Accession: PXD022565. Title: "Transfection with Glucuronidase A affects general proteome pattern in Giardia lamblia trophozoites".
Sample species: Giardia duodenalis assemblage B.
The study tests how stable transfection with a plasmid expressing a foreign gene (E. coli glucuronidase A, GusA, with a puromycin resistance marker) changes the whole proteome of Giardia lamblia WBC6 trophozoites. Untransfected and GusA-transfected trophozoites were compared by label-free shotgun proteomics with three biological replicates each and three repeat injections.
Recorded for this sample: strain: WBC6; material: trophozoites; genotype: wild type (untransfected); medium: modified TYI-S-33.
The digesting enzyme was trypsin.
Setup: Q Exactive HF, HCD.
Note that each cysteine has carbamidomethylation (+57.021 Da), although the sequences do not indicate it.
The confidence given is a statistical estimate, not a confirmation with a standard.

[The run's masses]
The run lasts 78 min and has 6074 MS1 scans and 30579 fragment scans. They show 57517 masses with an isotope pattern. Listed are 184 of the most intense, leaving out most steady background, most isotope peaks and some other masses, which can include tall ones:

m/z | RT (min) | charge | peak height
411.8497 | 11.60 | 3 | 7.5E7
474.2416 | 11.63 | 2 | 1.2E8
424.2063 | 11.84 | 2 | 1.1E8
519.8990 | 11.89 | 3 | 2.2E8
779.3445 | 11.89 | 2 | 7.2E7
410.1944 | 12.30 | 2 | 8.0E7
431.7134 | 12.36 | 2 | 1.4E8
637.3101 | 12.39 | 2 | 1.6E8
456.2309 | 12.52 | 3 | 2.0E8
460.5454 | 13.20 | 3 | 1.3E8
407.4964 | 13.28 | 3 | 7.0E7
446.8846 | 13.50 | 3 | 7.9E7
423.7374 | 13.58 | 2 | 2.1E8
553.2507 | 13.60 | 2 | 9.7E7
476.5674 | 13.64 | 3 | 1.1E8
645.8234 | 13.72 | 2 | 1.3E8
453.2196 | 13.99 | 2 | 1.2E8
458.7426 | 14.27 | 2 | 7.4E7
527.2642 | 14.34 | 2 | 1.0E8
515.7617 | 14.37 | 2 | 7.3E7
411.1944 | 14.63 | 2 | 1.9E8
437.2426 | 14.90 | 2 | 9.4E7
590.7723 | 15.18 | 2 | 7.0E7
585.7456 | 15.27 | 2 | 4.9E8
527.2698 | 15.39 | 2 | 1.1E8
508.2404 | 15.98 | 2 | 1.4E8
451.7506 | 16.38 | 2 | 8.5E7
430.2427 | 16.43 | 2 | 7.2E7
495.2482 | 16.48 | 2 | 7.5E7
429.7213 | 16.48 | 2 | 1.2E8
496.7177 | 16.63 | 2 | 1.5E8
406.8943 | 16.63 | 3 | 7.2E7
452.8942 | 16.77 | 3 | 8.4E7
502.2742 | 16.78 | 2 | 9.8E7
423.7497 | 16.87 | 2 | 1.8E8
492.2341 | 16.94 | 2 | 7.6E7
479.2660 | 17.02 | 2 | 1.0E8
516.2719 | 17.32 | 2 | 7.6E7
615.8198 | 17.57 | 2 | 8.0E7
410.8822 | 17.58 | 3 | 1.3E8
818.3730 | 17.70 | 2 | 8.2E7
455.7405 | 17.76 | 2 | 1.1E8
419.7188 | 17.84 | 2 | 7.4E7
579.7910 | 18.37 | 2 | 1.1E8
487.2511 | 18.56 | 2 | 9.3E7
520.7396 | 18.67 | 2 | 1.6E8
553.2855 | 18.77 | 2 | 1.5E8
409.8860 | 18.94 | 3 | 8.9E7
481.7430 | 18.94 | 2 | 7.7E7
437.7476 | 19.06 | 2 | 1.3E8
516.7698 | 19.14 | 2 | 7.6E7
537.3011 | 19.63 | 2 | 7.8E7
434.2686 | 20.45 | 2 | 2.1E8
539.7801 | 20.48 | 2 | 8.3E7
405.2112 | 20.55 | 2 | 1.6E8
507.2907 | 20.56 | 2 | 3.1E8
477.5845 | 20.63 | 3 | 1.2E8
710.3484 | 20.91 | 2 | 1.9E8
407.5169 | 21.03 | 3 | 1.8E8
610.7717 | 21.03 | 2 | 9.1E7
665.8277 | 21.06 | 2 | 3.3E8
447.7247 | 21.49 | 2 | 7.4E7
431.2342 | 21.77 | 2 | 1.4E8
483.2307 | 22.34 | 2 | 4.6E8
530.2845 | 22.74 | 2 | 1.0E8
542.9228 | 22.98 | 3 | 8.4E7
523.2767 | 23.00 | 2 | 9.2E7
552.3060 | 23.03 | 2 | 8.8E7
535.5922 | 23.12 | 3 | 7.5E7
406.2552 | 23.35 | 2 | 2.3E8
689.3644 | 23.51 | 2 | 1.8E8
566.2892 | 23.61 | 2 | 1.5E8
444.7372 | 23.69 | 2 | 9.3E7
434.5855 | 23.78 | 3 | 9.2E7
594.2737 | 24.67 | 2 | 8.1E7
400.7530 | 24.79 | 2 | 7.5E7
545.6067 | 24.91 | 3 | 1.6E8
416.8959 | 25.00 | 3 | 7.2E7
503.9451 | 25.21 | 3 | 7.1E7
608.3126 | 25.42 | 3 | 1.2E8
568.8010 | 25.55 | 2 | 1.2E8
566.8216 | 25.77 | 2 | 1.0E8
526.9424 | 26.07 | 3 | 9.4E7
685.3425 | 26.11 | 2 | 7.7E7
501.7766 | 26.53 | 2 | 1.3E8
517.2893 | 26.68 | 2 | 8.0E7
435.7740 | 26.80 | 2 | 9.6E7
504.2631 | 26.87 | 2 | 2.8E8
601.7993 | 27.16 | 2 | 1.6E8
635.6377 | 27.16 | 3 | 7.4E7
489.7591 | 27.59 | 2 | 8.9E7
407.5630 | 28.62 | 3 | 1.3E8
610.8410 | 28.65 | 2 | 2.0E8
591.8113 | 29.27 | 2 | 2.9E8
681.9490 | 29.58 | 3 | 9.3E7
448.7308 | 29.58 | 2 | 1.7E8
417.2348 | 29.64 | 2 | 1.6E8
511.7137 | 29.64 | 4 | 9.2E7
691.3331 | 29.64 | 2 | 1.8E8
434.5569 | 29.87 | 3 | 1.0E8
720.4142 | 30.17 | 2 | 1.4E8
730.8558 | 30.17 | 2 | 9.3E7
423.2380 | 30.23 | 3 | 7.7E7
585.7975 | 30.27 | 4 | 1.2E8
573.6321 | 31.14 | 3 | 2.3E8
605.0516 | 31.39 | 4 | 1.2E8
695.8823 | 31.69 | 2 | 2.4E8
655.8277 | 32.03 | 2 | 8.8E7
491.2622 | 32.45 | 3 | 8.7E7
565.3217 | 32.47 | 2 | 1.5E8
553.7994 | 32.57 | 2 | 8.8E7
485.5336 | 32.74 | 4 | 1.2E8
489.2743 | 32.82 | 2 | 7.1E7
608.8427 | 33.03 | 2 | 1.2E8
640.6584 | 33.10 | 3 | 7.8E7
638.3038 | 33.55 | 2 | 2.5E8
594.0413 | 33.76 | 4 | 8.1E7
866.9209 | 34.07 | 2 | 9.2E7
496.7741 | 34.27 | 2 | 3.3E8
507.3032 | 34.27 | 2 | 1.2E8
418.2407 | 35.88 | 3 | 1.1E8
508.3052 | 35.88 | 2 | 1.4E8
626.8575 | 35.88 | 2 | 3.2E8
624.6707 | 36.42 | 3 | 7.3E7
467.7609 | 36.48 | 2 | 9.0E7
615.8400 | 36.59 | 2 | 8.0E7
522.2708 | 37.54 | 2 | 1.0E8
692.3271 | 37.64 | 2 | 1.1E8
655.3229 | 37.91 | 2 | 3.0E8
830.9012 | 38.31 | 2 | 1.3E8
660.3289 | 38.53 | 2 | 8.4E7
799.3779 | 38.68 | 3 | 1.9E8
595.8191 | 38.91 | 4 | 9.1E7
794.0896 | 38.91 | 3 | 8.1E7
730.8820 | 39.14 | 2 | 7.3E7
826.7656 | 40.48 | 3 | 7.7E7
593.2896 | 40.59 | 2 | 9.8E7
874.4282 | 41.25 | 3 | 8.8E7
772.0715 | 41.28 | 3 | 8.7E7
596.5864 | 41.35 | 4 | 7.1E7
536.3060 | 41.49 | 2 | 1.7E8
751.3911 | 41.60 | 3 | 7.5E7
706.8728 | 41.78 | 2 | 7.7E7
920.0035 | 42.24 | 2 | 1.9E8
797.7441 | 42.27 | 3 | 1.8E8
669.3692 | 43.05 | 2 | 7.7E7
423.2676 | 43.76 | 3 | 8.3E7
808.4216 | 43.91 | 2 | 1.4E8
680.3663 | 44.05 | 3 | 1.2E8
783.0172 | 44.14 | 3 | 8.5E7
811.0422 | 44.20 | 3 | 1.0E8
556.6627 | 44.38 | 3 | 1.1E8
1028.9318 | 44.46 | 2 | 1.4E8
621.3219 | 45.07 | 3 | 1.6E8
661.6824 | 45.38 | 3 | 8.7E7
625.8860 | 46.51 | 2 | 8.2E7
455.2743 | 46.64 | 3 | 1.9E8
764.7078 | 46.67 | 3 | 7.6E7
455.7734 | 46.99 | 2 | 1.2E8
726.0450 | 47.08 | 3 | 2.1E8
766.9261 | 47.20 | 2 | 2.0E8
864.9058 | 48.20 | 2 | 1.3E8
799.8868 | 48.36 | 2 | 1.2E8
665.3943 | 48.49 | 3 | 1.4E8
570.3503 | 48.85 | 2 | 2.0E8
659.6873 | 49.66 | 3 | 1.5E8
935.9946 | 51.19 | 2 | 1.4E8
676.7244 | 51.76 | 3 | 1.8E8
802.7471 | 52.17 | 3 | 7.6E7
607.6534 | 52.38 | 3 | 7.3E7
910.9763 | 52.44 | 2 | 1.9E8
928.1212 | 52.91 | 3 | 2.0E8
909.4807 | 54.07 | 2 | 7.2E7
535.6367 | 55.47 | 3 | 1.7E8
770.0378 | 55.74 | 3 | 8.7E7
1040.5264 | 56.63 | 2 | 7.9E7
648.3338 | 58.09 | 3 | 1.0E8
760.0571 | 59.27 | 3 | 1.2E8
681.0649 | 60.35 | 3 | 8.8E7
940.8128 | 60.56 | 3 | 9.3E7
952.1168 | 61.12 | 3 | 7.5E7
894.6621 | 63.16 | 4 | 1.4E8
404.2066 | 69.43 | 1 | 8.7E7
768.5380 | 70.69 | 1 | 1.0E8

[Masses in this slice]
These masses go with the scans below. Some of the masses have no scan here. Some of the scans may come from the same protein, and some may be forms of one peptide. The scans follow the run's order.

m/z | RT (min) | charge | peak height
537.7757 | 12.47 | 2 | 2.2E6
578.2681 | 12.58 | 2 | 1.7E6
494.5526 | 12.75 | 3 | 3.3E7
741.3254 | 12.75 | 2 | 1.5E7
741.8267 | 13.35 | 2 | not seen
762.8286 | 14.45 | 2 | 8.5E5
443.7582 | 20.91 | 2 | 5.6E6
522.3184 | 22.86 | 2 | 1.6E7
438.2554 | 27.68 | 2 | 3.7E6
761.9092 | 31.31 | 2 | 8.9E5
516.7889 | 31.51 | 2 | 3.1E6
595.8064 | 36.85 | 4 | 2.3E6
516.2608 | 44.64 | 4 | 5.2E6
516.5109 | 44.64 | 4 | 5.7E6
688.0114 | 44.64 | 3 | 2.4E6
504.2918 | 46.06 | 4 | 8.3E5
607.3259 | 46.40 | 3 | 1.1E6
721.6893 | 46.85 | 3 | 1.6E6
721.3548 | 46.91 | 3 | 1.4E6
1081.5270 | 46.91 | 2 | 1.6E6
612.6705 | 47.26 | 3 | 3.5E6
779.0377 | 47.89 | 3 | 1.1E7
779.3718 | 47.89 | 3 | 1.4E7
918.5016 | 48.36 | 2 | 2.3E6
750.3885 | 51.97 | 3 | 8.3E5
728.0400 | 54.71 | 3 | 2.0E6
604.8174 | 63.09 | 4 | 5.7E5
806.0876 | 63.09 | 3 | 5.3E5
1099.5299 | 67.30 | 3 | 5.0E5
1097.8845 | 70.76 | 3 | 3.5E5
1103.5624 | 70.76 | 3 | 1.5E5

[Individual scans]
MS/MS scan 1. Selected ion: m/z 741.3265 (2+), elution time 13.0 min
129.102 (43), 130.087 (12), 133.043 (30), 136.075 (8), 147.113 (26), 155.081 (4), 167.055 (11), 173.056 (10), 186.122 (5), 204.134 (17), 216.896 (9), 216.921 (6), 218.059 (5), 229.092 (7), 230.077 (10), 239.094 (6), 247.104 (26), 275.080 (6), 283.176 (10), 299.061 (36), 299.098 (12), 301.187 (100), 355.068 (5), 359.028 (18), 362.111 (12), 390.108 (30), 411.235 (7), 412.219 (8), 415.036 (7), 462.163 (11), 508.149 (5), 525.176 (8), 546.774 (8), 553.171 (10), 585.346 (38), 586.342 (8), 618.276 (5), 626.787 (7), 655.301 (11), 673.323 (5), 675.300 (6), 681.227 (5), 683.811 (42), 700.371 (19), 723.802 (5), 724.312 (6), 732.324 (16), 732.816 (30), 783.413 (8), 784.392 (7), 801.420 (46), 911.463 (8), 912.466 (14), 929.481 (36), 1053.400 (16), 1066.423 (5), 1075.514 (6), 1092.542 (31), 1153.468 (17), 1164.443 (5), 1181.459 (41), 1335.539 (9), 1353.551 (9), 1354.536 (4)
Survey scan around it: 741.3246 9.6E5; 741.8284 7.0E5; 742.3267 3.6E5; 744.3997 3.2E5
Sequences that fit: {"DGGCYQTDRQPGK": "almost certain, 99%"}
Labelled peaks: [(301.19, "y3"), (801.42, "y7"), (129.10, "y1-H2O"), (683.81, "y12^2"), (1181.46, "b10"), (585.35, "y5"), (929.48, "y8"), (1092.54, "y9"), (133.04, "immonium C(cam)"), (390.11, "b4"), (732.82, "precursor-NH3^2"), (147.11, "y1"), (700.37, "y6"), (204.13, "y2"), (1153.47, "a10"), (1053.40, "b9"), (732.32, "precursor-H2O^2"), (130.09, "y1-NH3"), (362.11, "a4"), (655.30, "y11^2"), (283.18, "y3-H2O"), (553.17, "b5"), (230.08, "b3"), (173.06, "b2"), (1335.54, "b12"), (911.46, "y8-H2O"), (783.41, "y7-H2O"), (412.22, "y4-NH3"), (525.18, "a5"), (546.77, "y9^2"), (136.08, "immonium Y"), (784.39, "y7-NH3"), (626.79, "y10^2"), (411.24, "y4-H2O"), (1075.51, "y9-NH3"), (275.08, "int GGC"), (675.30, "y12-NH3^2"), (218.06, "int GC"), (186.12, "y2-H2O"), (1164.44, "b10-NH3"), (618.28, "y10-NH3^2"), (681.23, "b6"), (155.08, "int PG")]

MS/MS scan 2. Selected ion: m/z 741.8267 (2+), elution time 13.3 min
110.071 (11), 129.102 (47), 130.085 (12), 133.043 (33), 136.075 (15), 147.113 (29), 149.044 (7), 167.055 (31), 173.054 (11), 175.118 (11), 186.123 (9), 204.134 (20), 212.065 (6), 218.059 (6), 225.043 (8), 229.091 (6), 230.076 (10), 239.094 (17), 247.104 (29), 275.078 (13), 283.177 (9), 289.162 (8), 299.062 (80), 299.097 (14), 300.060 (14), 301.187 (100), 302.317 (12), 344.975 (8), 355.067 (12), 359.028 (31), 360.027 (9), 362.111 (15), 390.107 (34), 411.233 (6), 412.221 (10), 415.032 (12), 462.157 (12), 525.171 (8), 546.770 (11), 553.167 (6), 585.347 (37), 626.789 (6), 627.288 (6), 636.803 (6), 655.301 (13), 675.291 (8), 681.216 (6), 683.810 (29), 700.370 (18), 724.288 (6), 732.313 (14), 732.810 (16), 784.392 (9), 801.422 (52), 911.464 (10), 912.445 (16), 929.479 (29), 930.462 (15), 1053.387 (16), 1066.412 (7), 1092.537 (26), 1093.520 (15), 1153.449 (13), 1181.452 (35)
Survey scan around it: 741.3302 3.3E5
Sequences that fit: {"DGGCYQTDRQPGK as its M+1 isotope": "almost certain, 99%"}
Labelled peaks: [(301.19, "y3"), (801.42, "y7"), (129.10, "y1-H2O"), (585.35, "y5"), (1181.45, "b10"), (390.11, "b4"), (133.04, "immonium C(cam)"), (147.11, "y1"), (929.48, "y8"), (683.81, "y12^2"), (1092.54, "y9"), (204.13, "y2"), (700.37, "y6"), (732.81, "precursor-NH3^2"), (912.45, "y8-NH3"), (1053.39, "b9"), (136.08, "immonium Y"), (362.11, "a4"), (732.31, "precursor-H2O^2"), (655.30, "y11^2"), (275.08, "int GGC"), (130.09, "y1-NH3"), (173.05, "b2"), (546.77, "y9^2"), (412.22, "y4-NH3"), (230.08, "b3"), (911.46, "y8-H2O"), (784.39, "y7-NH3"), (283.18, "y3-H2O"), (186.12, "y2-H2O"), (525.17, "a5"), (675.29, "y12-NH3^2"), (411.23, "y4-H2O"), (627.29, "y10^2 isotope"), (553.17, "b5"), (681.22, "b6"), (218.06, "int GC"), (626.79, "y10^2"), (212.07, "b3-H2O")]

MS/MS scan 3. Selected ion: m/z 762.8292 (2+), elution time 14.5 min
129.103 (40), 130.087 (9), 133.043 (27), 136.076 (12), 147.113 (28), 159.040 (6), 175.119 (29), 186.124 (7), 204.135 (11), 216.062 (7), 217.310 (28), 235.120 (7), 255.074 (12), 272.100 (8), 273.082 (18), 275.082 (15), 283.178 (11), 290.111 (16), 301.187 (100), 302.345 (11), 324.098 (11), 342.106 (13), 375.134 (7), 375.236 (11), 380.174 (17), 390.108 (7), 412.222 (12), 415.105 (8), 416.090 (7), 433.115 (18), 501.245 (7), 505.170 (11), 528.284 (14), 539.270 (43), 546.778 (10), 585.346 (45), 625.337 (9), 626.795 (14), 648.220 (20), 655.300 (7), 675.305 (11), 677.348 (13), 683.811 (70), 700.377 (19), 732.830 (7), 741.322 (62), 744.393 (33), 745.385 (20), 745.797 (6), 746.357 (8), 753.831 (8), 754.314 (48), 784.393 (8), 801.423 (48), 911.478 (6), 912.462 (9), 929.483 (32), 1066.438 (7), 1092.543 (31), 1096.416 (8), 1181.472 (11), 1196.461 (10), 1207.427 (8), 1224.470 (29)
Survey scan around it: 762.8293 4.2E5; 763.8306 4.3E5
Compared with scan 1, the neutral mass is about 43.01 Da heavier. Recurring here: that scan's y6, y7, y8, y9, y9^2, y10^2, y11^2 and y12^2. Shifted by that mass: scan 1's b2 to 216.06, b3 to 273.08, b4 to 433.12, b9 to 1096.42, b10 to 1224.47.
Sequences that fit: {"[Carbamyl]-DGGCYQTDRQPGK": "highly likely, 85%"}
Labelled peaks: [(301.19, "y3"), (683.81, "y12^2"), (801.42, "y7"), (754.31, "precursor-NH3^2"), (585.35, "y5"), (129.10, "y1-H2O"), (929.48, "y8"), (1092.54, "y9"), (1224.47, "b10"), (147.11, "y1"), (133.04, "immonium C(cam)"), (700.38, "y6"), (273.08, "b3"), (433.12, "b4"), (275.08, "int GGC"), (626.80, "y10^2"), (255.07, "b3-H2O"), (136.08, "immonium Y"), (412.22, "y4-NH3"), (283.18, "y3-H2O"), (675.31, "y12-NH3^2"), (204.14, "y2"), (546.78, "y9^2"), (130.09, "y1-NH3"), (912.46, "y8-NH3"), (1096.42, "b9"), (1207.43, "b10-NH3"), (784.39, "y7-NH3"), (753.83, "precursor-H2O^2"), (415.11, "b4-H2O"), (501.25, "int QTDR"), (186.12, "y2-H2O"), (216.06, "b2"), (655.30, "y11^2"), (911.48, "y8-H2O"), (159.04, "b1")]

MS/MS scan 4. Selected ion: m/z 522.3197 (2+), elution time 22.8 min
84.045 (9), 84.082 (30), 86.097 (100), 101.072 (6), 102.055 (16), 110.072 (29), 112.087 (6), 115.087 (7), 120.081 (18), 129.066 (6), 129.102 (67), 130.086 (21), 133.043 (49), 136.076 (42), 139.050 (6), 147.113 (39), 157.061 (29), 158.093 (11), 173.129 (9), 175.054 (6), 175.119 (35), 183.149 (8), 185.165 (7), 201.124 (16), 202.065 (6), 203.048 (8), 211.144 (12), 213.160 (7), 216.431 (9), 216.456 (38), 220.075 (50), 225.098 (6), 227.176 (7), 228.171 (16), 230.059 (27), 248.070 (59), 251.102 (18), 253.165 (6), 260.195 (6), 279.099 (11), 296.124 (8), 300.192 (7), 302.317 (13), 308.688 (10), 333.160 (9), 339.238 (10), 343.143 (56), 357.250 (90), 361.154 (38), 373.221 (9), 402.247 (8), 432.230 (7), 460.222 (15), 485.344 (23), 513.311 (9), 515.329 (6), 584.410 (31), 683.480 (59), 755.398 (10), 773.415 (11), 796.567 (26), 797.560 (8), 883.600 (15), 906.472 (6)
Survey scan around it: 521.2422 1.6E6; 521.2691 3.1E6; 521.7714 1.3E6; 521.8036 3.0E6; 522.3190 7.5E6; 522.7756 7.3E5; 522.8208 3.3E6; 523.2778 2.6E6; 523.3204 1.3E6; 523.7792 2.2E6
Sequences that fit: {"CSIVVKPLK": "highly likely, 85%", "CSLVVKPLK": "less likely, 15%"}
Mass alone cannot separate the I and L versions.
Labelled peaks for the leading candidate: [(86.10, "immonium L/I"), (357.25, "y3"), (129.10, "y1-H2O"), (248.07, "b2"), (683.48, "y6"), (343.14, "b3-H2O"), (220.08, "a2"), (133.04, "a1"), (147.11, "y1"), (361.15, "b3"), (584.41, "y5"), (84.08, "immonium K-NH3"), (230.06, "b2-H2O"), (796.57, "y7"), (485.34, "y4"), (130.09, "y1-NH3"), (228.17, "int VK"), (201.12, "int SI"), (460.22, "b4"), (883.60, "y8"), (211.14, "int PL"), (339.24, "y3-H2O"), (173.13, "int SI-CO"), (333.16, "a3"), (513.31, "precursor-H2O^2"), (183.15, "int PL-CO"), (185.17, "int IV-CO"), (300.19, "int SIV"), (432.23, "a4"), (213.16, "int IV"), (260.20, "y2")]

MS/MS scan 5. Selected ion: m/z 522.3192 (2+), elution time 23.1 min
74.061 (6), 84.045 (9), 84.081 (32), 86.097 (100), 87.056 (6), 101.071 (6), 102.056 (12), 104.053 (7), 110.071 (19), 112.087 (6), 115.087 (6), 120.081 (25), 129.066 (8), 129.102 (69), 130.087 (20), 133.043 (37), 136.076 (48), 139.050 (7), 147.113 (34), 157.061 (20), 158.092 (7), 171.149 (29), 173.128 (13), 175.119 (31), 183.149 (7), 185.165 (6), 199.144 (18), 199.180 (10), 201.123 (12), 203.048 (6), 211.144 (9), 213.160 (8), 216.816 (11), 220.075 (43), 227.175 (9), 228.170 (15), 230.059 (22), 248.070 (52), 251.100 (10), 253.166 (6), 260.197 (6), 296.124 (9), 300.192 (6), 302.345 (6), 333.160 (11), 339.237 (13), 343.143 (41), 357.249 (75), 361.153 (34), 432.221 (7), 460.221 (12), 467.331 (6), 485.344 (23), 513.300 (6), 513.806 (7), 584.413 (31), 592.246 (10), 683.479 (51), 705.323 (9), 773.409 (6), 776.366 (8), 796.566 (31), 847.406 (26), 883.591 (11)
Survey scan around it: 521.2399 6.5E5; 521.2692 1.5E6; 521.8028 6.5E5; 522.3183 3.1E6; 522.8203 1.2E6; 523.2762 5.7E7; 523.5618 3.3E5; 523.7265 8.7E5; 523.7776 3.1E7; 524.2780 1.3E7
Same precursor as scan 4 and at about the same time. Recurring here: that scan's y1, y2, y3, y4, y5, y6, y7 and y8.
Sequences that fit: {"CSIVVKPLK": "highly likely, 85%", "CSLVVKPLK": "less likely, 15%"}
Mass alone cannot separate the I and L versions.
Labelled peaks for the leading candidate: [(86.10, "immonium L/I"), (357.25, "y3"), (129.10, "y1-H2O"), (248.07, "b2"), (683.48, "y6"), (220.08, "a2"), (343.14, "b3-H2O"), (133.04, "a1"), (361.15, "b3"), (147.11, "y1"), (84.08, "immonium K-NH3"), (584.41, "y5"), (796.57, "y7"), (485.34, "y4"), (230.06, "b2-H2O"), (130.09, "y1-NH3"), (228.17, "int VK"), (173.13, "int SI-CO"), (339.24, "y3-H2O"), (201.12, "int SI"), (460.22, "b4"), (883.59, "y8"), (333.16, "a3"), (211.14, "int PL"), (213.16, "int IV"), (183.15, "int PL-CO"), (513.81, "precursor-NH3^2"), (260.20, "y2"), (185.17, "int IV-CO"), (467.33, "y4-H2O"), (300.19, "int SIV")]
Apparently also in the isolation window: VVAALCDAAR [z=2] - y1 175.12, b2 199.14, y4 432.22, y5 592.25, y7 776.37, y8 847.41

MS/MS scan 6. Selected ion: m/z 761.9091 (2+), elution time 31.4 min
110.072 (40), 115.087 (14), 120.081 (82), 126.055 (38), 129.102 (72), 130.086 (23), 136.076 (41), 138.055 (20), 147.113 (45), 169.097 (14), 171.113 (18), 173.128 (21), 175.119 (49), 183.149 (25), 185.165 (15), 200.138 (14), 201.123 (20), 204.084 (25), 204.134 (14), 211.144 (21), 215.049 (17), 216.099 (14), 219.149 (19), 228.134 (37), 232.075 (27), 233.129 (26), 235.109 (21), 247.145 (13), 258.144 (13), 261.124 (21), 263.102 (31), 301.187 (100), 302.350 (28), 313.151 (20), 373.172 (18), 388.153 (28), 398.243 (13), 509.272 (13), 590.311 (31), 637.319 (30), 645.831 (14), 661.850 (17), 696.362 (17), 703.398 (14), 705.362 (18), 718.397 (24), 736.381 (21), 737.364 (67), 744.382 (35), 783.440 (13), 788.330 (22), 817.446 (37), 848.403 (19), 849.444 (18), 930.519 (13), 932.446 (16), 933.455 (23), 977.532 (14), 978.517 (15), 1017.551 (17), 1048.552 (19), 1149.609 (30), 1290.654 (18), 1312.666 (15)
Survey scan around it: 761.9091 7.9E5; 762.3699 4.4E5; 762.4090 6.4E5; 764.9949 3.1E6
Sequences that fit: {"IPYTAQLVSTNSTK": "almost certain, 99%"}
Labelled peaks: [(129.10, "y1-H2O"), (147.11, "y1"), (136.08, "immonium Y"), (637.32, "y6"), (1149.61, "y11"), (183.15, "a2"), (130.09, "y1-NH3"), (211.14, "b2"), (736.38, "y7"), (1048.55, "y10"), (705.36, "y13^2"), (696.36, "y13-H2O^2"), (1312.67, "y12"), (977.53, "y9")]

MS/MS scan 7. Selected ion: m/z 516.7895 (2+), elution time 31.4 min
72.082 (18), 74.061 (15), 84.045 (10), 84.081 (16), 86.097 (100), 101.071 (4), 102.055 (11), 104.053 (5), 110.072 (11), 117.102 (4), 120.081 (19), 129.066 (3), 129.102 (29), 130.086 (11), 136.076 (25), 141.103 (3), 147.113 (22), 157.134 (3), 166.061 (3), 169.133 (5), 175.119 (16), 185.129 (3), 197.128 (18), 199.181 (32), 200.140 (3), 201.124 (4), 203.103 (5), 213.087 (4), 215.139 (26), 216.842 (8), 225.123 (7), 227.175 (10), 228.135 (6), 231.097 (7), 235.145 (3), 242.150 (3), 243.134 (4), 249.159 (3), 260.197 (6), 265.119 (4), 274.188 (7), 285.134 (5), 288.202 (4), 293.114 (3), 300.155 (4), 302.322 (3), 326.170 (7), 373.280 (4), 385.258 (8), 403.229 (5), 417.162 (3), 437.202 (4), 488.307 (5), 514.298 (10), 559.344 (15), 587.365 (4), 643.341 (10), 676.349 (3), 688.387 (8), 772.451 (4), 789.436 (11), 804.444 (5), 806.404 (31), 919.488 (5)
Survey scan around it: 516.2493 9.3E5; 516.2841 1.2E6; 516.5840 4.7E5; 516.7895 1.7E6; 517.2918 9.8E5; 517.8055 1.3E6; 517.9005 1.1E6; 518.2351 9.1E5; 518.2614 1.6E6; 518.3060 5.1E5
Sequences that fit: {"LLYEEPLR": "almost certain, 99%"}
Labelled peaks: [(86.10, "immonium L/I"), (199.18, "a2"), (806.40, "y6"), (136.08, "immonium Y"), (175.12, "y1"), (102.06, "immonium E"), (227.18, "b2"), (84.05, "immonium E-H2O"), (514.30, "y4"), (643.34, "y5"), (385.26, "y3"), (919.49, "y7"), (288.20, "y2")]

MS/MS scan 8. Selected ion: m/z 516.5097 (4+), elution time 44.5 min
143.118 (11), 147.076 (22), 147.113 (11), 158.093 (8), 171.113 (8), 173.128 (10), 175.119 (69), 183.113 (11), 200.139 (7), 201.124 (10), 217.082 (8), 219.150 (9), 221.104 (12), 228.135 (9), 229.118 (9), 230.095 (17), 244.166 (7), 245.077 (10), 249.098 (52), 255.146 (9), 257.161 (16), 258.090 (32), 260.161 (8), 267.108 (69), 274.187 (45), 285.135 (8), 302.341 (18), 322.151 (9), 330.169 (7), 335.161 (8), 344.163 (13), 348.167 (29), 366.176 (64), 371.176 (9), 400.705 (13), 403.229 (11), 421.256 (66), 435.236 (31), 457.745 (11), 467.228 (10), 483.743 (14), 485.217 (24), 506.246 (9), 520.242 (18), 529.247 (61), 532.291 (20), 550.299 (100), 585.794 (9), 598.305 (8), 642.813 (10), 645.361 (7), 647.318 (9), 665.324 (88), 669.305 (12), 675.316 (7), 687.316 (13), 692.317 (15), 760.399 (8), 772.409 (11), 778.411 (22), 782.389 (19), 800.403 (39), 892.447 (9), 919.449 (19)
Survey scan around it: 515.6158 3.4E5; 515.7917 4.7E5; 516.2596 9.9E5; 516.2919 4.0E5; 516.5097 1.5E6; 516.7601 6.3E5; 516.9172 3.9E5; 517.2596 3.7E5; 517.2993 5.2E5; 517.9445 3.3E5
Sequences that fit: {"EHVPSHIPCINLDEFVR as its M+1 isotope": "almost certain, 99%"}
Labelled peaks: [(550.30, "y4"), (665.32, "y5"), (175.12, "y1"), (267.11, "b2"), (421.26, "y3"), (366.18, "b3"), (529.25, "b9^2"), (249.10, "b2-H2O"), (274.19, "y2"), (800.40, "b7"), (258.09, "int PC"), (435.24, "int PSHI"), (348.17, "b3-H2O"), (485.22, "int PCIN"), (778.41, "y6"), (532.29, "y4-H2O"), (782.39, "b7-H2O"), (520.24, "b9-H2O^2"), (230.10, "int PC-CO"), (257.16, "y2-NH3"), (692.32, "int PSHIPC"), (687.32, "b6"), (344.16, "b6^2"), (400.71, "b7^2"), (669.31, "b6-H2O"), (772.41, "a7"), (642.81, "b11^2"), (245.08, "int DE"), (201.12, "int LD-CO"), (647.32, "y5-H2O"), (228.14, "int IN"), (229.12, "int LD"), (892.45, "y7"), (371.18, "int IPC"), (322.15, "int PSH"), (585.79, "b10^2"), (335.16, "b6-H2O^2"), (217.08, "int DE-CO"), (598.31, "int PCINL"), (158.09, "y1-NH3"), (760.40, "y6-H2O"), (200.14, "int IN-CO")]

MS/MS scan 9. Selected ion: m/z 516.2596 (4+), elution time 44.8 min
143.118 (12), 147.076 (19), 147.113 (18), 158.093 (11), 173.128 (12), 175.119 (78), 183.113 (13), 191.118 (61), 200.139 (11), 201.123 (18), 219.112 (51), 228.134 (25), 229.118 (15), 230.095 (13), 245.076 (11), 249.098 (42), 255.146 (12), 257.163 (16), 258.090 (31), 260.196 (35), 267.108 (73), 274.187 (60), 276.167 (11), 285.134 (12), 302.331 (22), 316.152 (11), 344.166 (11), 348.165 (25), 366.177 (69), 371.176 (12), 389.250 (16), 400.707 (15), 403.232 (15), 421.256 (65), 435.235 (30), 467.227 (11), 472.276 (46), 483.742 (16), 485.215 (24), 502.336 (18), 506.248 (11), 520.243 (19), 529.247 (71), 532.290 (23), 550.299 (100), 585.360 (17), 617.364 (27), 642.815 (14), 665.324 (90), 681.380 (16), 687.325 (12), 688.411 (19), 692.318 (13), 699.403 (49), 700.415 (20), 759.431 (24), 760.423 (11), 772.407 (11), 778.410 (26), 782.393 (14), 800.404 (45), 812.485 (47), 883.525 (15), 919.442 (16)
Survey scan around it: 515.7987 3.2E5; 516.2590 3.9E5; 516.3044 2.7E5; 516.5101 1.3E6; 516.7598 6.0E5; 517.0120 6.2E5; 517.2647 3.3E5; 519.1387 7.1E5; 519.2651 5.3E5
Sequences that fit: {"EHVPSHIPCINLDEFVR": "almost certain, 99%"}
Labelled peaks: [(550.30, "y4"), (665.32, "y5"), (175.12, "y1"), (267.11, "b2"), (529.25, "b9^2"), (366.18, "b3"), (421.26, "y3"), (274.19, "y2"), (800.40, "b7"), (249.10, "b2-H2O"), (258.09, "int PC"), (435.24, "int PSHI"), (778.41, "y6"), (228.13, "int IN"), (348.17, "b3-H2O"), (485.22, "int PCIN"), (532.29, "y4-H2O"), (520.24, "b9-H2O^2"), (201.12, "int LD-CO"), (257.16, "y2-NH3"), (400.71, "b7^2"), (229.12, "int LD"), (782.39, "b7-H2O"), (642.82, "b11^2"), (230.10, "int PC-CO"), (692.32, "int PSHIPC"), (371.18, "int IPC"), (687.33, "b6"), (200.14, "int IN-CO"), (245.08, "int DE"), (772.41, "a7"), (158.09, "y1-NH3"), (344.17, "b6^2")]

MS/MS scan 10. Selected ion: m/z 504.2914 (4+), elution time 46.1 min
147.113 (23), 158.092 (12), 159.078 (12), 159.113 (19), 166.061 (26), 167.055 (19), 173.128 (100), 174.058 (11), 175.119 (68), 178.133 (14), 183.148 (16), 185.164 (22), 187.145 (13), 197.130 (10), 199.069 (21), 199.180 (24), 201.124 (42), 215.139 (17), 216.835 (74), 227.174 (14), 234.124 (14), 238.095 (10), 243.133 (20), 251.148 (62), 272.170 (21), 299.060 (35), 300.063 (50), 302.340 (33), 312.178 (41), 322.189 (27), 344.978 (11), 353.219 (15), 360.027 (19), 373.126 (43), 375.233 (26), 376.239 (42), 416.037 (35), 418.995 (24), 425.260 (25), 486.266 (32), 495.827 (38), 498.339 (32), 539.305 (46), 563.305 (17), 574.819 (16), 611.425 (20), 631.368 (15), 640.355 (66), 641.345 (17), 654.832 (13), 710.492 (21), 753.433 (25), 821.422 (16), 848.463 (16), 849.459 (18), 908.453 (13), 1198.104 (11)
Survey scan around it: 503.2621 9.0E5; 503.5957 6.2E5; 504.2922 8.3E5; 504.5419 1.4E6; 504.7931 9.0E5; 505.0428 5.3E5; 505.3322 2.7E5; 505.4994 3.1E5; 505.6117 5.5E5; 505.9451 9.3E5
Sequences that fit: {"LHALEDKLEVLITNIHR": "almost certain, 99%"}
Labelled peaks: [(175.12, "y1"), (640.36, "y5"), (251.15, "b2"), (539.31, "y4"), (312.18, "y2"), (322.19, "b3"), (753.43, "y6"), (425.26, "y3"), (574.82, "b10^2"), (631.37, "b11^2"), (158.09, "y1-NH3")]

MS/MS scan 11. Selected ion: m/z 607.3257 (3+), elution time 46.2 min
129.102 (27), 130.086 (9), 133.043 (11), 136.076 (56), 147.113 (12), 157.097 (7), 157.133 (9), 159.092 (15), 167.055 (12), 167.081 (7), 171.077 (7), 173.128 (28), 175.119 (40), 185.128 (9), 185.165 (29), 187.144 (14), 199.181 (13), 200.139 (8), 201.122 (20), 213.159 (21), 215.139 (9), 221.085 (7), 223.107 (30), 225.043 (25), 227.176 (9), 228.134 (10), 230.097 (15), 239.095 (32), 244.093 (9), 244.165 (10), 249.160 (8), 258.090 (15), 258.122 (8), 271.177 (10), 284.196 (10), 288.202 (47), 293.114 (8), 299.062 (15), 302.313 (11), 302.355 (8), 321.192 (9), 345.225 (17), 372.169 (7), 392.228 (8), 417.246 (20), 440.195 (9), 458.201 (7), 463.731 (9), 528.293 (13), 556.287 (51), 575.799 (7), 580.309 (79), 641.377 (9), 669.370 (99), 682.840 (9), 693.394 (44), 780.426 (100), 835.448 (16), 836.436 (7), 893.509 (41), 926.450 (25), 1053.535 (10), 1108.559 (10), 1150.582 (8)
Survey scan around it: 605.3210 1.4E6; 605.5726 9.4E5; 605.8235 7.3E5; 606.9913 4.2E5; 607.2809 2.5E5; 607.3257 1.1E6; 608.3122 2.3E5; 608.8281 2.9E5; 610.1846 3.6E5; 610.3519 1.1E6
Sequences that fit: {"IAAHYIPCLSLYELR as its M+1 isotope": "almost certain, 99%"}
Labelled peaks: [(780.43, "y6"), (669.37, "b6"), (580.31, "y4"), (136.08, "immonium Y"), (556.29, "b5"), (288.20, "y2"), (693.39, "y5"), (893.51, "y7"), (175.12, "y1"), (173.13, "int LS-CO"), (926.45, "b8"), (417.25, "y3"), (201.12, "int LS"), (258.09, "int PC"), (230.10, "int PC-CO"), (528.29, "a5"), (133.04, "immonium C(cam)"), (271.18, "y2-NH3"), (1053.54, "y8"), (1108.56, "b10-H2O"), (185.13, "b2"), (463.73, "b8^2"), (157.13, "a2"), (641.38, "a6"), (1150.58, "y9"), (293.11, "int YE"), (372.17, "int AHY"), (575.80, "y9^2")]

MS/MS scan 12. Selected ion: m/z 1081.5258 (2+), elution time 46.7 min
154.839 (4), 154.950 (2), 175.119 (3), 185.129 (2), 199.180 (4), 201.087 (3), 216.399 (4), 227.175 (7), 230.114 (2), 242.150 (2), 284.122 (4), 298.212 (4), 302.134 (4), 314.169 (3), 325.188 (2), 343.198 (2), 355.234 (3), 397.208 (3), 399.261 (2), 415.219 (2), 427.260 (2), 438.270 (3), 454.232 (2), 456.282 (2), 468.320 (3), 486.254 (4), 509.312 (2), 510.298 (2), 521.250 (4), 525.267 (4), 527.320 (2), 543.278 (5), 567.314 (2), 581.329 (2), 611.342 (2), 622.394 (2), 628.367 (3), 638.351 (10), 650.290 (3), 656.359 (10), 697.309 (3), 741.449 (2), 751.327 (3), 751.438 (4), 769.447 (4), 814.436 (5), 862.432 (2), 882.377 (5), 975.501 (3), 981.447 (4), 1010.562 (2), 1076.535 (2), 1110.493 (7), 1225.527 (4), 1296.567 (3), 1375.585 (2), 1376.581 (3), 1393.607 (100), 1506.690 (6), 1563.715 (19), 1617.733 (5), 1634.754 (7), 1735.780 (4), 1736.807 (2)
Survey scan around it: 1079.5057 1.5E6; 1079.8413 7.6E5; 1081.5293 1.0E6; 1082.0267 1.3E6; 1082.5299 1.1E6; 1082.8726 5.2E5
Sequences that fit: {"LLAETAGLPADEVMTEMQSR": "almost certain, 99%"}
Labelled peaks: [(1393.61, "y12"), (1563.72, "y14"), (656.36, "b7"), (638.35, "b7-H2O"), (227.18, "b2"), (1634.75, "y15"), (1110.49, "y9"), (1506.69, "y13"), (1617.73, "y15-NH3"), (882.38, "y7"), (284.12, "int PAD"), (1225.53, "y10"), (521.25, "y4"), (751.44, "b8-H2O"), (199.18, "a2"), (769.45, "b8"), (302.13, "int AET"), (298.21, "b3"), (1735.78, "y16"), (981.45, "y8"), (175.12, "y1"), (628.37, "a7"), (697.31, "y12^2"), (201.09, "int AE"), (1296.57, "y11"), (314.17, "int LAE"), (397.21, "int LPAD"), (751.33, "y6"), (650.29, "y5"), (1376.58, "y12-NH3"), (427.26, "b4"), (415.22, "int LAET"), (741.45, "a8"), (581.33, "b6-H2O"), (510.30, "b5-H2O"), (230.11, "int TAG"), (242.15, "int AGL"), (1375.59, "y12-H2O"), (399.26, "a4"), (343.20, "int TAGL"), (185.13, "int LA")]

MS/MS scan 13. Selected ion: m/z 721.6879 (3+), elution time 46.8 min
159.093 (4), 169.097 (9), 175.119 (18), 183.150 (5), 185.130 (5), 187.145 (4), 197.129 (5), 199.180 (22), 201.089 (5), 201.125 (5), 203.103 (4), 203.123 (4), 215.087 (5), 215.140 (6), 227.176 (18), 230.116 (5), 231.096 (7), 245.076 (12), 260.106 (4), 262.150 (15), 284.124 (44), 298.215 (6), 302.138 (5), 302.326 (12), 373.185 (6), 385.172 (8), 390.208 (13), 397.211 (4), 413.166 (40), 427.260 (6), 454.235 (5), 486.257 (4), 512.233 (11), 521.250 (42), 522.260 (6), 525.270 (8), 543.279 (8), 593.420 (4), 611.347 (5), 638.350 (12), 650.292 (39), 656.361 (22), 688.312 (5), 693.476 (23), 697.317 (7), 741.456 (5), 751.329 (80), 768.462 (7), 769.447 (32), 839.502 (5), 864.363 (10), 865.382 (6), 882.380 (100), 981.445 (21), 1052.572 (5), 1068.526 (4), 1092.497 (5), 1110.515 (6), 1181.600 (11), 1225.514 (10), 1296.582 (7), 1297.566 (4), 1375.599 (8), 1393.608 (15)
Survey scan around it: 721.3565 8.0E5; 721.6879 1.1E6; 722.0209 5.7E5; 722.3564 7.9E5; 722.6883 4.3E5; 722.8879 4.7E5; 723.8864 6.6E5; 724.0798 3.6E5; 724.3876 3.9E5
Sequences that fit: {"LLAETAGLPADEVMTEMQSR as its M+1 isotope": "almost certain, 99%"}
Labelled peaks: [(882.38, "y7"), (751.33, "y6"), (284.12, "int PAD"), (521.25, "y4"), (413.17, "int PADE"), (650.29, "y5"), (769.45, "b8"), (199.18, "a2"), (656.36, "b7"), (981.45, "y8"), (227.18, "b2"), (175.12, "y1"), (262.15, "y2"), (1393.61, "y12"), (390.21, "y3"), (638.35, "b7-H2O"), (245.08, "int DE"), (512.23, "int PADEV"), (1181.60, "b12"), (1225.51, "y10"), (864.36, "y7-H2O"), (169.10, "int PA"), (1375.60, "y12-H2O"), (231.10, "int ET"), (697.32, "y12^2"), (427.26, "b4"), (298.22, "b3"), (373.19, "y3-NH3"), (201.09, "int AE"), (688.31, "y12-H2O^2"), (185.13, "int LA"), (1052.57, "b11"), (1092.50, "y9-H2O"), (397.21, "int LPAD"), (260.11, "int MQ"), (203.10, "int ET-CO")]

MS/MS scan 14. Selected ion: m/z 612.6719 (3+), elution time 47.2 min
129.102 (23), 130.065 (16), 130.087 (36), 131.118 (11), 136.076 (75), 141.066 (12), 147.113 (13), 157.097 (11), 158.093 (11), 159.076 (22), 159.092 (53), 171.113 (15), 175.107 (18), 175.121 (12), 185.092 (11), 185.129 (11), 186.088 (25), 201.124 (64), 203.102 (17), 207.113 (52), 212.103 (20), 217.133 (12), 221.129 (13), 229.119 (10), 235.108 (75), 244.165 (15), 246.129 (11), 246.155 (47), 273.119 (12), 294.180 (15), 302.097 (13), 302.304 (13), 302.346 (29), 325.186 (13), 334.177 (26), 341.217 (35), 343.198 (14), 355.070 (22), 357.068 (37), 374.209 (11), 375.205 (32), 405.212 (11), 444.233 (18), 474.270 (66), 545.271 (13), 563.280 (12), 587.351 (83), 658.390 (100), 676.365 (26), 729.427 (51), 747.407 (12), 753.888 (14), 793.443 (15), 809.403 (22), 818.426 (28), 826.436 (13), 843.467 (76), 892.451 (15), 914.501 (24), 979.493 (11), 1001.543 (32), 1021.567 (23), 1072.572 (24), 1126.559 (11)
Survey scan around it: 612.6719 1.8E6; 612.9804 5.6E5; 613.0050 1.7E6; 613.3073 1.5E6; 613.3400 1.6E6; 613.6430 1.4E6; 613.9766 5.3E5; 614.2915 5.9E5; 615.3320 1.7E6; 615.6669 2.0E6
Sequences that fit: unassigned

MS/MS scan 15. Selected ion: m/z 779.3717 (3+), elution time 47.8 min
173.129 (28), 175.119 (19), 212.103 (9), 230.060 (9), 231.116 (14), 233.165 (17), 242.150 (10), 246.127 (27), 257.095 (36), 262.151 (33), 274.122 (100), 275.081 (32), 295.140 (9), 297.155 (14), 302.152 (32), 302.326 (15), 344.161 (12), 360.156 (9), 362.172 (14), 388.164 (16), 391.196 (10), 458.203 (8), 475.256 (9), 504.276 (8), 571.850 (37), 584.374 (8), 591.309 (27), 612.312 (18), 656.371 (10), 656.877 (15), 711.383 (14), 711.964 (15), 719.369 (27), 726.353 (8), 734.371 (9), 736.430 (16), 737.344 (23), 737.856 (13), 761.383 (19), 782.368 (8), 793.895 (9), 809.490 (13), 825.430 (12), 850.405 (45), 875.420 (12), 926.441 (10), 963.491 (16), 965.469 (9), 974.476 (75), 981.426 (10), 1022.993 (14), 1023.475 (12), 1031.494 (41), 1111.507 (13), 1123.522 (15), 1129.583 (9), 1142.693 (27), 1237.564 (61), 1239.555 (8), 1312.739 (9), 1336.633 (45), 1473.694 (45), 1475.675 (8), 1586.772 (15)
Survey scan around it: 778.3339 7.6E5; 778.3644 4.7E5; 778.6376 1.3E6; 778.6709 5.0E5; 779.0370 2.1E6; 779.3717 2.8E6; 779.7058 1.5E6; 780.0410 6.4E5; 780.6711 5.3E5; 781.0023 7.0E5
Sequences that fit: {"LCNPTYLHVNCIMQSLESR as its M+1 isotope": "almost certain, 99%"}
Labelled peaks: [(274.12, "b2"), (974.48, "y16^2"), (1237.56, "y10"), (850.41, "y7"), (1336.63, "y11"), (1473.69, "y12"), (1031.49, "y17^2"), (262.15, "y2"), (275.08, "int CN"), (719.37, "y6"), (246.13, "a2"), (591.31, "y5"), (737.34, "y12^2"), (175.12, "y1"), (612.31, "int PTYLH"), (388.16, "b3"), (963.49, "y8"), (1123.52, "y9"), (1586.77, "y13"), (1022.99, "y17-NH3^2"), (362.17, "int PTY"), (711.38, "int PTYLHV"), (1111.51, "y18^2"), (344.16, "int PTY-H2O"), (875.42, "y14^2"), (391.20, "y3"), (793.90, "y13^2"), (212.10, "int NP"), (965.47, "y16-H2O^2"), (475.26, "int PTYL"), (504.28, "y4")]

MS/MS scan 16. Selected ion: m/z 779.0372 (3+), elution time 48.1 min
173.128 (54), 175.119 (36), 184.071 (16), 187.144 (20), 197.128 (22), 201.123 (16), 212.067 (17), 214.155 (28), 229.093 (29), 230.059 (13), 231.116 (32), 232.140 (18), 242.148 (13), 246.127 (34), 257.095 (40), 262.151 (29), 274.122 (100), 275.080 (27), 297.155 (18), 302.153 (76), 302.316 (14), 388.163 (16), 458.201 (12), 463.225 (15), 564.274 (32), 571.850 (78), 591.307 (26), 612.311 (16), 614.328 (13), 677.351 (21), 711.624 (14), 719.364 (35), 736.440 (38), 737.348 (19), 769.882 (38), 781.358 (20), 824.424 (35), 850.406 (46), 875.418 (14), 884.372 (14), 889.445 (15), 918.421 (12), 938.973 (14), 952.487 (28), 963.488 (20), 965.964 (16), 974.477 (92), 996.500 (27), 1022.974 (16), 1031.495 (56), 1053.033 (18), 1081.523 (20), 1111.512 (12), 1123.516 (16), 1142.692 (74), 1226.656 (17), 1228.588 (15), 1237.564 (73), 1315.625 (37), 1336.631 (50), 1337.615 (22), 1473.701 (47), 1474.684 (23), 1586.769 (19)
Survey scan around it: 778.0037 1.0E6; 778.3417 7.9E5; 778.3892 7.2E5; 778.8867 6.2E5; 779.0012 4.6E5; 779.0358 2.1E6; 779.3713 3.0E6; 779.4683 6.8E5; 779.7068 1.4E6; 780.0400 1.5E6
Sequences that fit: {"LCNPTYLHVNCIMQSLESR": "almost certain, 99%"}
Labelled peaks: [(274.12, "b2"), (974.48, "y16^2"), (1237.56, "y10"), (1031.50, "y17^2"), (173.13, "int SL-CO"), (1336.63, "y11"), (1473.70, "y12"), (850.41, "y7"), (175.12, "y1"), (719.36, "y6"), (246.13, "a2"), (262.15, "y2"), (275.08, "int CN"), (591.31, "y5"), (1081.52, "b9-NH3"), (963.49, "y8"), (737.35, "y12^2"), (1586.77, "y13"), (201.12, "int SL"), (1123.52, "y9"), (1022.97, "y17-NH3^2"), (388.16, "b3"), (612.31, "int PTYLH"), (965.96, "y16-NH3^2"), (875.42, "y14^2"), (1111.51, "y18^2")]

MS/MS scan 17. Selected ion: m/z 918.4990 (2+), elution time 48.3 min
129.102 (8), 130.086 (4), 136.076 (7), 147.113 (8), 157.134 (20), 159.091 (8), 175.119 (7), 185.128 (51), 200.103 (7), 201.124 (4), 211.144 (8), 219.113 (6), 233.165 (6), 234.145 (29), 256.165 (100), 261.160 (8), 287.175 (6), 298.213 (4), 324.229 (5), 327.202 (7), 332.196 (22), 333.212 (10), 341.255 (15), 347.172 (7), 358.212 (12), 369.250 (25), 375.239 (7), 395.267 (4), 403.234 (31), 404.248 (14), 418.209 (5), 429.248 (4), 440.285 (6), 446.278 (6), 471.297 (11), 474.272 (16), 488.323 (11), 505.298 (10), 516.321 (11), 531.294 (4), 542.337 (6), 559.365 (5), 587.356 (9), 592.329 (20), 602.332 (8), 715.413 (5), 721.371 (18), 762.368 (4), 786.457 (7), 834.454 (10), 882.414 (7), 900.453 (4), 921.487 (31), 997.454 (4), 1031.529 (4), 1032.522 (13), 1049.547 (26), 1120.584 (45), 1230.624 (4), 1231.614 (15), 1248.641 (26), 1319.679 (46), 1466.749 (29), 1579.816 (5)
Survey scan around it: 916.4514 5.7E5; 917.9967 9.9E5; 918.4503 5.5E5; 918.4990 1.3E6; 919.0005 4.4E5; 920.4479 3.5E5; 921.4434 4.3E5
Sequences that fit: {"ALALFAQAQSLESTAVSK as its M+1 isotope": "almost certain, 99%"}
Labelled peaks: [(256.17, "b3"), (185.13, "b2"), (1319.68, "y13"), (1120.58, "y11"), (403.23, "int ALFA"), (921.49, "y9"), (1466.75, "y14"), (234.15, "y2"), (1049.55, "y10"), (1248.64, "y12"), (369.25, "b4"), (332.20, "int ALF"), (592.33, "y6"), (157.13, "a2"), (721.37, "y7"), (1231.61, "y12-NH3"), (341.26, "a4"), (404.25, "y4"), (1032.52, "y10-NH3"), (488.32, "a5"), (516.32, "b5"), (505.30, "y5"), (333.21, "y3"), (834.45, "y8"), (587.36, "b6"), (147.11, "y1"), (129.10, "y1-H2O"), (261.16, "int LF"), (347.17, "int FAQ"), (200.10, "int AQ"), (786.46, "b8"), (219.11, "int FA"), (233.17, "int LF-CO"), (715.41, "b7"), (418.21, "int FAQA"), (298.21, "int LAL"), (130.09, "y1-NH3"), (201.12, "int SL"), (1230.62, "y12-H2O"), (1031.53, "y10-H2O")]

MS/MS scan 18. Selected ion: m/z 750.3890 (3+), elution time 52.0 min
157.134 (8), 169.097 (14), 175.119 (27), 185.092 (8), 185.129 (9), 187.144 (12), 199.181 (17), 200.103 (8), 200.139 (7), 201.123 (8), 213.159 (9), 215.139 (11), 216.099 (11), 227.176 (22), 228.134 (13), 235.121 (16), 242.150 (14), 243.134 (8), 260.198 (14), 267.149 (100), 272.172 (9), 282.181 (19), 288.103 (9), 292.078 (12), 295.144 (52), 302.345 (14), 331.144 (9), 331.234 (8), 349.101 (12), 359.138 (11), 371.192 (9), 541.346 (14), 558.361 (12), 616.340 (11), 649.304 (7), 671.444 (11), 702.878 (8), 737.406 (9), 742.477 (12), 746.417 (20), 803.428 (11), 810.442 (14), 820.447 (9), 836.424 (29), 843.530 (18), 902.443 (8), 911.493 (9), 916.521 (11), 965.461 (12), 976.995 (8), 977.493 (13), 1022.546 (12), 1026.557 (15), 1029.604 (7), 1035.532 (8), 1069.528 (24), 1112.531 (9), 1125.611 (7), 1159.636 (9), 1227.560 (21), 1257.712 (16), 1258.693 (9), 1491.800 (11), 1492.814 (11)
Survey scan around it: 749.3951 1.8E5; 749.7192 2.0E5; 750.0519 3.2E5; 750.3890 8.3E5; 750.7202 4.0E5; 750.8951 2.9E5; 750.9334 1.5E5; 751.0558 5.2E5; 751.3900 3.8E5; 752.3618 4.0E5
Sequences that fit: {"LLAPSEAQLVDFEGYNVIDR": "highly likely, 90%"}
Labelled peaks: [(836.42, "y7"), (175.12, "y1"), (227.18, "b2"), (1227.56, "y10"), (199.18, "a2"), (810.44, "b8"), (965.46, "y8"), (616.34, "y5"), (1112.53, "y9")]

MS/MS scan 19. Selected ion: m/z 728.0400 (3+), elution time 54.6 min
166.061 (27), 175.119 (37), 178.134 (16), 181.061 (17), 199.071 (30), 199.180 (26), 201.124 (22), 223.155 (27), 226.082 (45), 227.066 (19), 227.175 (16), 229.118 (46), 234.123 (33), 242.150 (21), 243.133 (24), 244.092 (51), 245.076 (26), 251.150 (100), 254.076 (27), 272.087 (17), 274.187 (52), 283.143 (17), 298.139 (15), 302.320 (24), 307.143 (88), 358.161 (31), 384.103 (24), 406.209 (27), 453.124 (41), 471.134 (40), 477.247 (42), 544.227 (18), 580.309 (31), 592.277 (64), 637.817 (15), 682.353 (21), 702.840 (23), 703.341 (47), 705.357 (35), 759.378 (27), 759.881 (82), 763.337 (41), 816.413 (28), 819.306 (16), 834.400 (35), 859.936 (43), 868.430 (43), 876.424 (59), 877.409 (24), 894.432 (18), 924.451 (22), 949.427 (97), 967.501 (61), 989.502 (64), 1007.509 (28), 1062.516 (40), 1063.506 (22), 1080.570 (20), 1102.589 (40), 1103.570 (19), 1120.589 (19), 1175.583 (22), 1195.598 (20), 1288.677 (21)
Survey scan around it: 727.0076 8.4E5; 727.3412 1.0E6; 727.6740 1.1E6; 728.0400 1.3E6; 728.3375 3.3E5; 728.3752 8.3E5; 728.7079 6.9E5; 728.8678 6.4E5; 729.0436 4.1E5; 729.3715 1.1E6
Sequences that fit: {"ENASELHIIIIDELDAVCK": "almost certain, 99%"}
Labelled peaks: [(251.15, "int LH"), (949.43, "y8"), (307.14, "y2"), (989.50, "b9-H2O"), (592.28, "y5"), (876.42, "b8-H2O"), (244.09, "b2"), (229.12, "int ID"), (226.08, "b2-H2O"), (477.25, "y4"), (763.34, "b7-H2O"), (1102.59, "b10-H2O"), (1062.52, "y9"), (834.40, "y7"), (705.36, "y6"), (358.16, "int IDE"), (1007.51, "b9"), (223.16, "int LH-CO"), (406.21, "y3"), (245.08, "int DE"), (199.18, "int II-CO"), (877.41, "b8-NH3"), (243.13, "int EL"), (201.12, "int ID-CO"), (1175.58, "y10"), (1288.68, "y11"), (1103.57, "b10-NH3"), (1120.59, "b10"), (227.07, "b2-NH3"), (894.43, "b8"), (227.18, "int II")]

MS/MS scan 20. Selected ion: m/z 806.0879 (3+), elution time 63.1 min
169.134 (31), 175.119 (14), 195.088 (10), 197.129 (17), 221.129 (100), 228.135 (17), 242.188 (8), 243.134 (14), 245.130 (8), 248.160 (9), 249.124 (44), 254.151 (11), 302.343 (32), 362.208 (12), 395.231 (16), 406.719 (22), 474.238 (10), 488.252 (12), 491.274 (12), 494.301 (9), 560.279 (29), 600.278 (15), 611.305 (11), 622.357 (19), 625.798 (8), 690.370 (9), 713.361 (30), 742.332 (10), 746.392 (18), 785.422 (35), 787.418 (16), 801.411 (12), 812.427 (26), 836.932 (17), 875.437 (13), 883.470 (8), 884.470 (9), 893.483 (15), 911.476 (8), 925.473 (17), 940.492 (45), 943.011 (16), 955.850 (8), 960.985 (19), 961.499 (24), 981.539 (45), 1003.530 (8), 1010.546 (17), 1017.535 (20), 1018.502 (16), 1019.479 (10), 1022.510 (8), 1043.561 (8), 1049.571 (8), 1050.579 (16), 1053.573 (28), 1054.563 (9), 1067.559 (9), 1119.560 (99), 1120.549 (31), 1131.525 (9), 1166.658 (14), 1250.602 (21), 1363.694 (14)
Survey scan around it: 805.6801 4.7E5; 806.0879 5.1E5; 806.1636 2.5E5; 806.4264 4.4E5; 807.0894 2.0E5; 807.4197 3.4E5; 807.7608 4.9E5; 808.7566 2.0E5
Sequences that fit: {"HGYLEIVQLLMPFEGHIYTR": "almost certain, 99%"}
Labelled peaks: [(1119.56, "y9"), (940.49, "b8"), (713.36, "b6"), (560.28, "y9^2"), (1053.57, "b9"), (812.43, "b7"), (406.72, "b7^2"), (1250.60, "y10"), (746.39, "y6"), (600.28, "b5"), (175.12, "y1"), (1166.66, "b10"), (1363.69, "y11"), (875.44, "y7"), (195.09, "b2"), (625.80, "y10^2"), (1022.51, "y8")]

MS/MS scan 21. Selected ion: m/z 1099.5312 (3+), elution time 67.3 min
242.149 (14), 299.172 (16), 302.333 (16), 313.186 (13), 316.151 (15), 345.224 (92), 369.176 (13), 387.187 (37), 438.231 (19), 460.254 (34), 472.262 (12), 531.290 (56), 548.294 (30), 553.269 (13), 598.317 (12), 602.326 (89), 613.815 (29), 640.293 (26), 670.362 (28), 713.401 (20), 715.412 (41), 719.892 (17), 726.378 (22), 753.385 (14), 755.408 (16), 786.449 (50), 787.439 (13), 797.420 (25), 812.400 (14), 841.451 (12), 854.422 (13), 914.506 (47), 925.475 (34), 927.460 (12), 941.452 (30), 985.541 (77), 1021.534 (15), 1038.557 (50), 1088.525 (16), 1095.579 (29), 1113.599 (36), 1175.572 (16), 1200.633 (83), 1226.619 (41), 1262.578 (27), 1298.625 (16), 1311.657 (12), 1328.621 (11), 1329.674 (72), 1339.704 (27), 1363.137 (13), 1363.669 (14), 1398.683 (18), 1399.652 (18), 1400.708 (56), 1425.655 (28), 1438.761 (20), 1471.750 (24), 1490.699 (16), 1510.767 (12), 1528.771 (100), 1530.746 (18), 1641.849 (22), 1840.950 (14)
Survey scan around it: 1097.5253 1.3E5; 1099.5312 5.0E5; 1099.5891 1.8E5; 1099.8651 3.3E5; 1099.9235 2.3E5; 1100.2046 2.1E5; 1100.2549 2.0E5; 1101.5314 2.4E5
Sequences that fit: {"SVEAIAESIETGRWDIIYSSFSTLSDSFGK as its M+1 isotope": "highly likely, 90%"}
Labelled peaks: [(387.19, "b4"), (941.45, "y9"), (1425.66, "y13"), (1262.58, "y12"), (640.29, "y6"), (438.23, "y4"), (1398.68, "y25^2"), (1088.53, "y10"), (1175.57, "y11"), (1298.63, "y23^2"), (316.15, "b3"), (753.39, "y7"), (1363.67, "b25-NH3^2"), (369.18, "b4-H2O"), (854.42, "y8"), (1363.14, "y24^2"), (553.27, "y5"), (927.46, "b17-NH3^2")]

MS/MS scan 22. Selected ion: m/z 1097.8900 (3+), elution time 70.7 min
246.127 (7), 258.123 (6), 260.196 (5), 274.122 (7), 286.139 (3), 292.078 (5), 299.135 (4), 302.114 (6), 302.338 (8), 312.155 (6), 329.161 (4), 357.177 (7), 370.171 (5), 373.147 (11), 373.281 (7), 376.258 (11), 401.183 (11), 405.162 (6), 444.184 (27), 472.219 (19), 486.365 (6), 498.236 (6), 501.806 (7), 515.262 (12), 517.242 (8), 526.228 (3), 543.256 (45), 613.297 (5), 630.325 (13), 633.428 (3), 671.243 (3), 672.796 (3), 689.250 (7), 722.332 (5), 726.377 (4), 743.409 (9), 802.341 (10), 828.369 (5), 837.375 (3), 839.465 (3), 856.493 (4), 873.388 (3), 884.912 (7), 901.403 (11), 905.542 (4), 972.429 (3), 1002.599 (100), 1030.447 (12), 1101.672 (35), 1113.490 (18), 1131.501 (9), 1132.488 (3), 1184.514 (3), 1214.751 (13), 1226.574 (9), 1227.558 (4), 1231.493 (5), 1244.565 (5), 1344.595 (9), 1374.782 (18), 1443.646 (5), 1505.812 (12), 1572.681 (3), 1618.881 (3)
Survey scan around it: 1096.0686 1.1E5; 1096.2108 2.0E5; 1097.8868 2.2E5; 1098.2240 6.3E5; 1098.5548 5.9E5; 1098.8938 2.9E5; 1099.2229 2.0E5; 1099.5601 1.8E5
Sequences that fit: {"VDWAAPTDCSQIVETLMCIVPSNAFILLK": "almost certain, 99%"}
Labelled peaks: [(1002.60, "y9"), (543.26, "b5"), (1101.67, "y10"), (444.18, "int DWAA"), (472.22, "b4"), (1374.78, "y12"), (1214.75, "y11"), (630.33, "int PSNAFI"), (1505.81, "y13"), (515.26, "a5"), (401.18, "b3"), (1344.60, "b12"), (517.24, "int PSNAF"), (373.28, "y3"), (689.25, "int PTDCSQ"), (501.81, "y9^2"), (246.13, "int CI-CO"), (274.12, "int CI"), (486.37, "y4"), (405.16, "int LMC"), (258.12, "int WA"), (302.11, "int DW"), (292.08, "int MC"), (1231.49, "b11"), (1443.65, "b13"), (260.20, "y2"), (370.17, "int PSNA"), (329.16, "int WAA"), (905.54, "y8"), (299.14, "int PSN"), (633.43, "y5"), (1618.88, "y14"), (1572.68, "b14")]

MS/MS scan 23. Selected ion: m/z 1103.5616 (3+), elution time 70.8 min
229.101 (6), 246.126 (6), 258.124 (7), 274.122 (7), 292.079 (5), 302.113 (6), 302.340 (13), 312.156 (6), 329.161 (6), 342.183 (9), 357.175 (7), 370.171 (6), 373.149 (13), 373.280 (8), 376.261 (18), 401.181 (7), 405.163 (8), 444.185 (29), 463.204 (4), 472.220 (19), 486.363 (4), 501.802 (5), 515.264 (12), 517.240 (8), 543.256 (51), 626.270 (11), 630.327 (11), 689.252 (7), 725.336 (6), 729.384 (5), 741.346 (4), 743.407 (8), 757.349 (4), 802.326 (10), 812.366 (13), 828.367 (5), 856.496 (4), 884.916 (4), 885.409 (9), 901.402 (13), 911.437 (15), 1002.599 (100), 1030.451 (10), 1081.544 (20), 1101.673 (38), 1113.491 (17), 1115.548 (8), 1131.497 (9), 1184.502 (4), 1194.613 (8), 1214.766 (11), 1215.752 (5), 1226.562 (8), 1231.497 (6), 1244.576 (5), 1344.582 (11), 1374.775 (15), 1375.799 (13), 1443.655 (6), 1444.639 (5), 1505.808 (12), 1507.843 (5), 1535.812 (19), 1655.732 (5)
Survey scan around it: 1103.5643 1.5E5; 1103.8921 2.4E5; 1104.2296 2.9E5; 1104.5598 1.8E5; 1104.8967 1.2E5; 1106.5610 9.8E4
Sequences that fit: {"VDWAAPTDCSQIVETLM[Oxidation]CIVPSNAFILLK as its M+1 isotope": "highly likely, 90%"}
Labelled peaks: [(1002.60, "y9"), (543.26, "b5"), (1101.67, "y10"), (444.19, "int DWAA"), (472.22, "b4"), (1374.78, "y12"), (373.15, "int DWA"), (515.26, "a5"), (1214.77, "y11"), (630.33, "int PSNAFI"), (1344.58, "b12"), (517.24, "int PSNAF"), (373.28, "y3"), (401.18, "b3"), (689.25, "int PTDCSQ"), (329.16, "int WAA"), (370.17, "int PSNA"), (1231.50, "b11"), (1443.66, "b13"), (1655.73, "b15-H2O"), (501.80, "y9^2"), (741.35, "b7"), (486.36, "y4")]

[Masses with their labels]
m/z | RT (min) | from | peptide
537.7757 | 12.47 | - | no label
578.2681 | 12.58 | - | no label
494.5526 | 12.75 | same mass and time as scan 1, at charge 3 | DGGCYQTDRQPGK
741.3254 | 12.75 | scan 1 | DGGCYQTDRQPGK
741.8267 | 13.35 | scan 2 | DGGCYQTDRQPGK as its M+1 isotope
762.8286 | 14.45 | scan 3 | [Carbamyl]-DGGCYQTDRQPGK
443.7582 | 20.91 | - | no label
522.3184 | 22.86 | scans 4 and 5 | CSIVVKPLK
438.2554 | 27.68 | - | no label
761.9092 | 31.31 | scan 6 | IPYTAQLVSTNSTK
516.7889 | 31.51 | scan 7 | LLYEEPLR
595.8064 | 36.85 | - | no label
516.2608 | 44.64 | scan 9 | EHVPSHIPCINLDEFVR
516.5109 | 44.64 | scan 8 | EHVPSHIPCINLDEFVR as its M+1 isotope
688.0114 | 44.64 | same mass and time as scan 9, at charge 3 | EHVPSHIPCINLDEFVR
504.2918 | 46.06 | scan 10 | LHALEDKLEVLITNIHR
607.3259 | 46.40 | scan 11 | IAAHYIPCLSLYELR as its M+1 isotope
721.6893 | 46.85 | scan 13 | LLAETAGLPADEVMTEMQSR as its M+1 isotope
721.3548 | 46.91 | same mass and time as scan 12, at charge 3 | LLAETAGLPADEVMTEMQSR
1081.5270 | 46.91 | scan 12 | LLAETAGLPADEVMTEMQSR
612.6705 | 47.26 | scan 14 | no label
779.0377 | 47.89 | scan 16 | LCNPTYLHVNCIMQSLESR
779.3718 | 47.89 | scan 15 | LCNPTYLHVNCIMQSLESR as its M+1 isotope
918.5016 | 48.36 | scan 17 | ALALFAQAQSLESTAVSK as its M+1 isotope
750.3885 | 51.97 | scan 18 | LLAPSEAQLVDFEGYNVIDR
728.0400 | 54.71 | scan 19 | ENASELHIIIIDELDAVCK
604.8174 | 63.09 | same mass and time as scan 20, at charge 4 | HGYLEIVQLLMPFEGHIYTR
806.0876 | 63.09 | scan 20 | HGYLEIVQLLMPFEGHIYTR
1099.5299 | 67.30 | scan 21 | SVEAIAESIETGRWDIIYSSFSTLSDSFGK as its M+1 isotope
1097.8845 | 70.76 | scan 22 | VDWAAPTDCSQIVETLMCIVPSNAFILLK
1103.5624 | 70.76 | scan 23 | VDWAAPTDCSQIVETLM[Oxidation]CIVPSNAFILLK as its M+1 isotope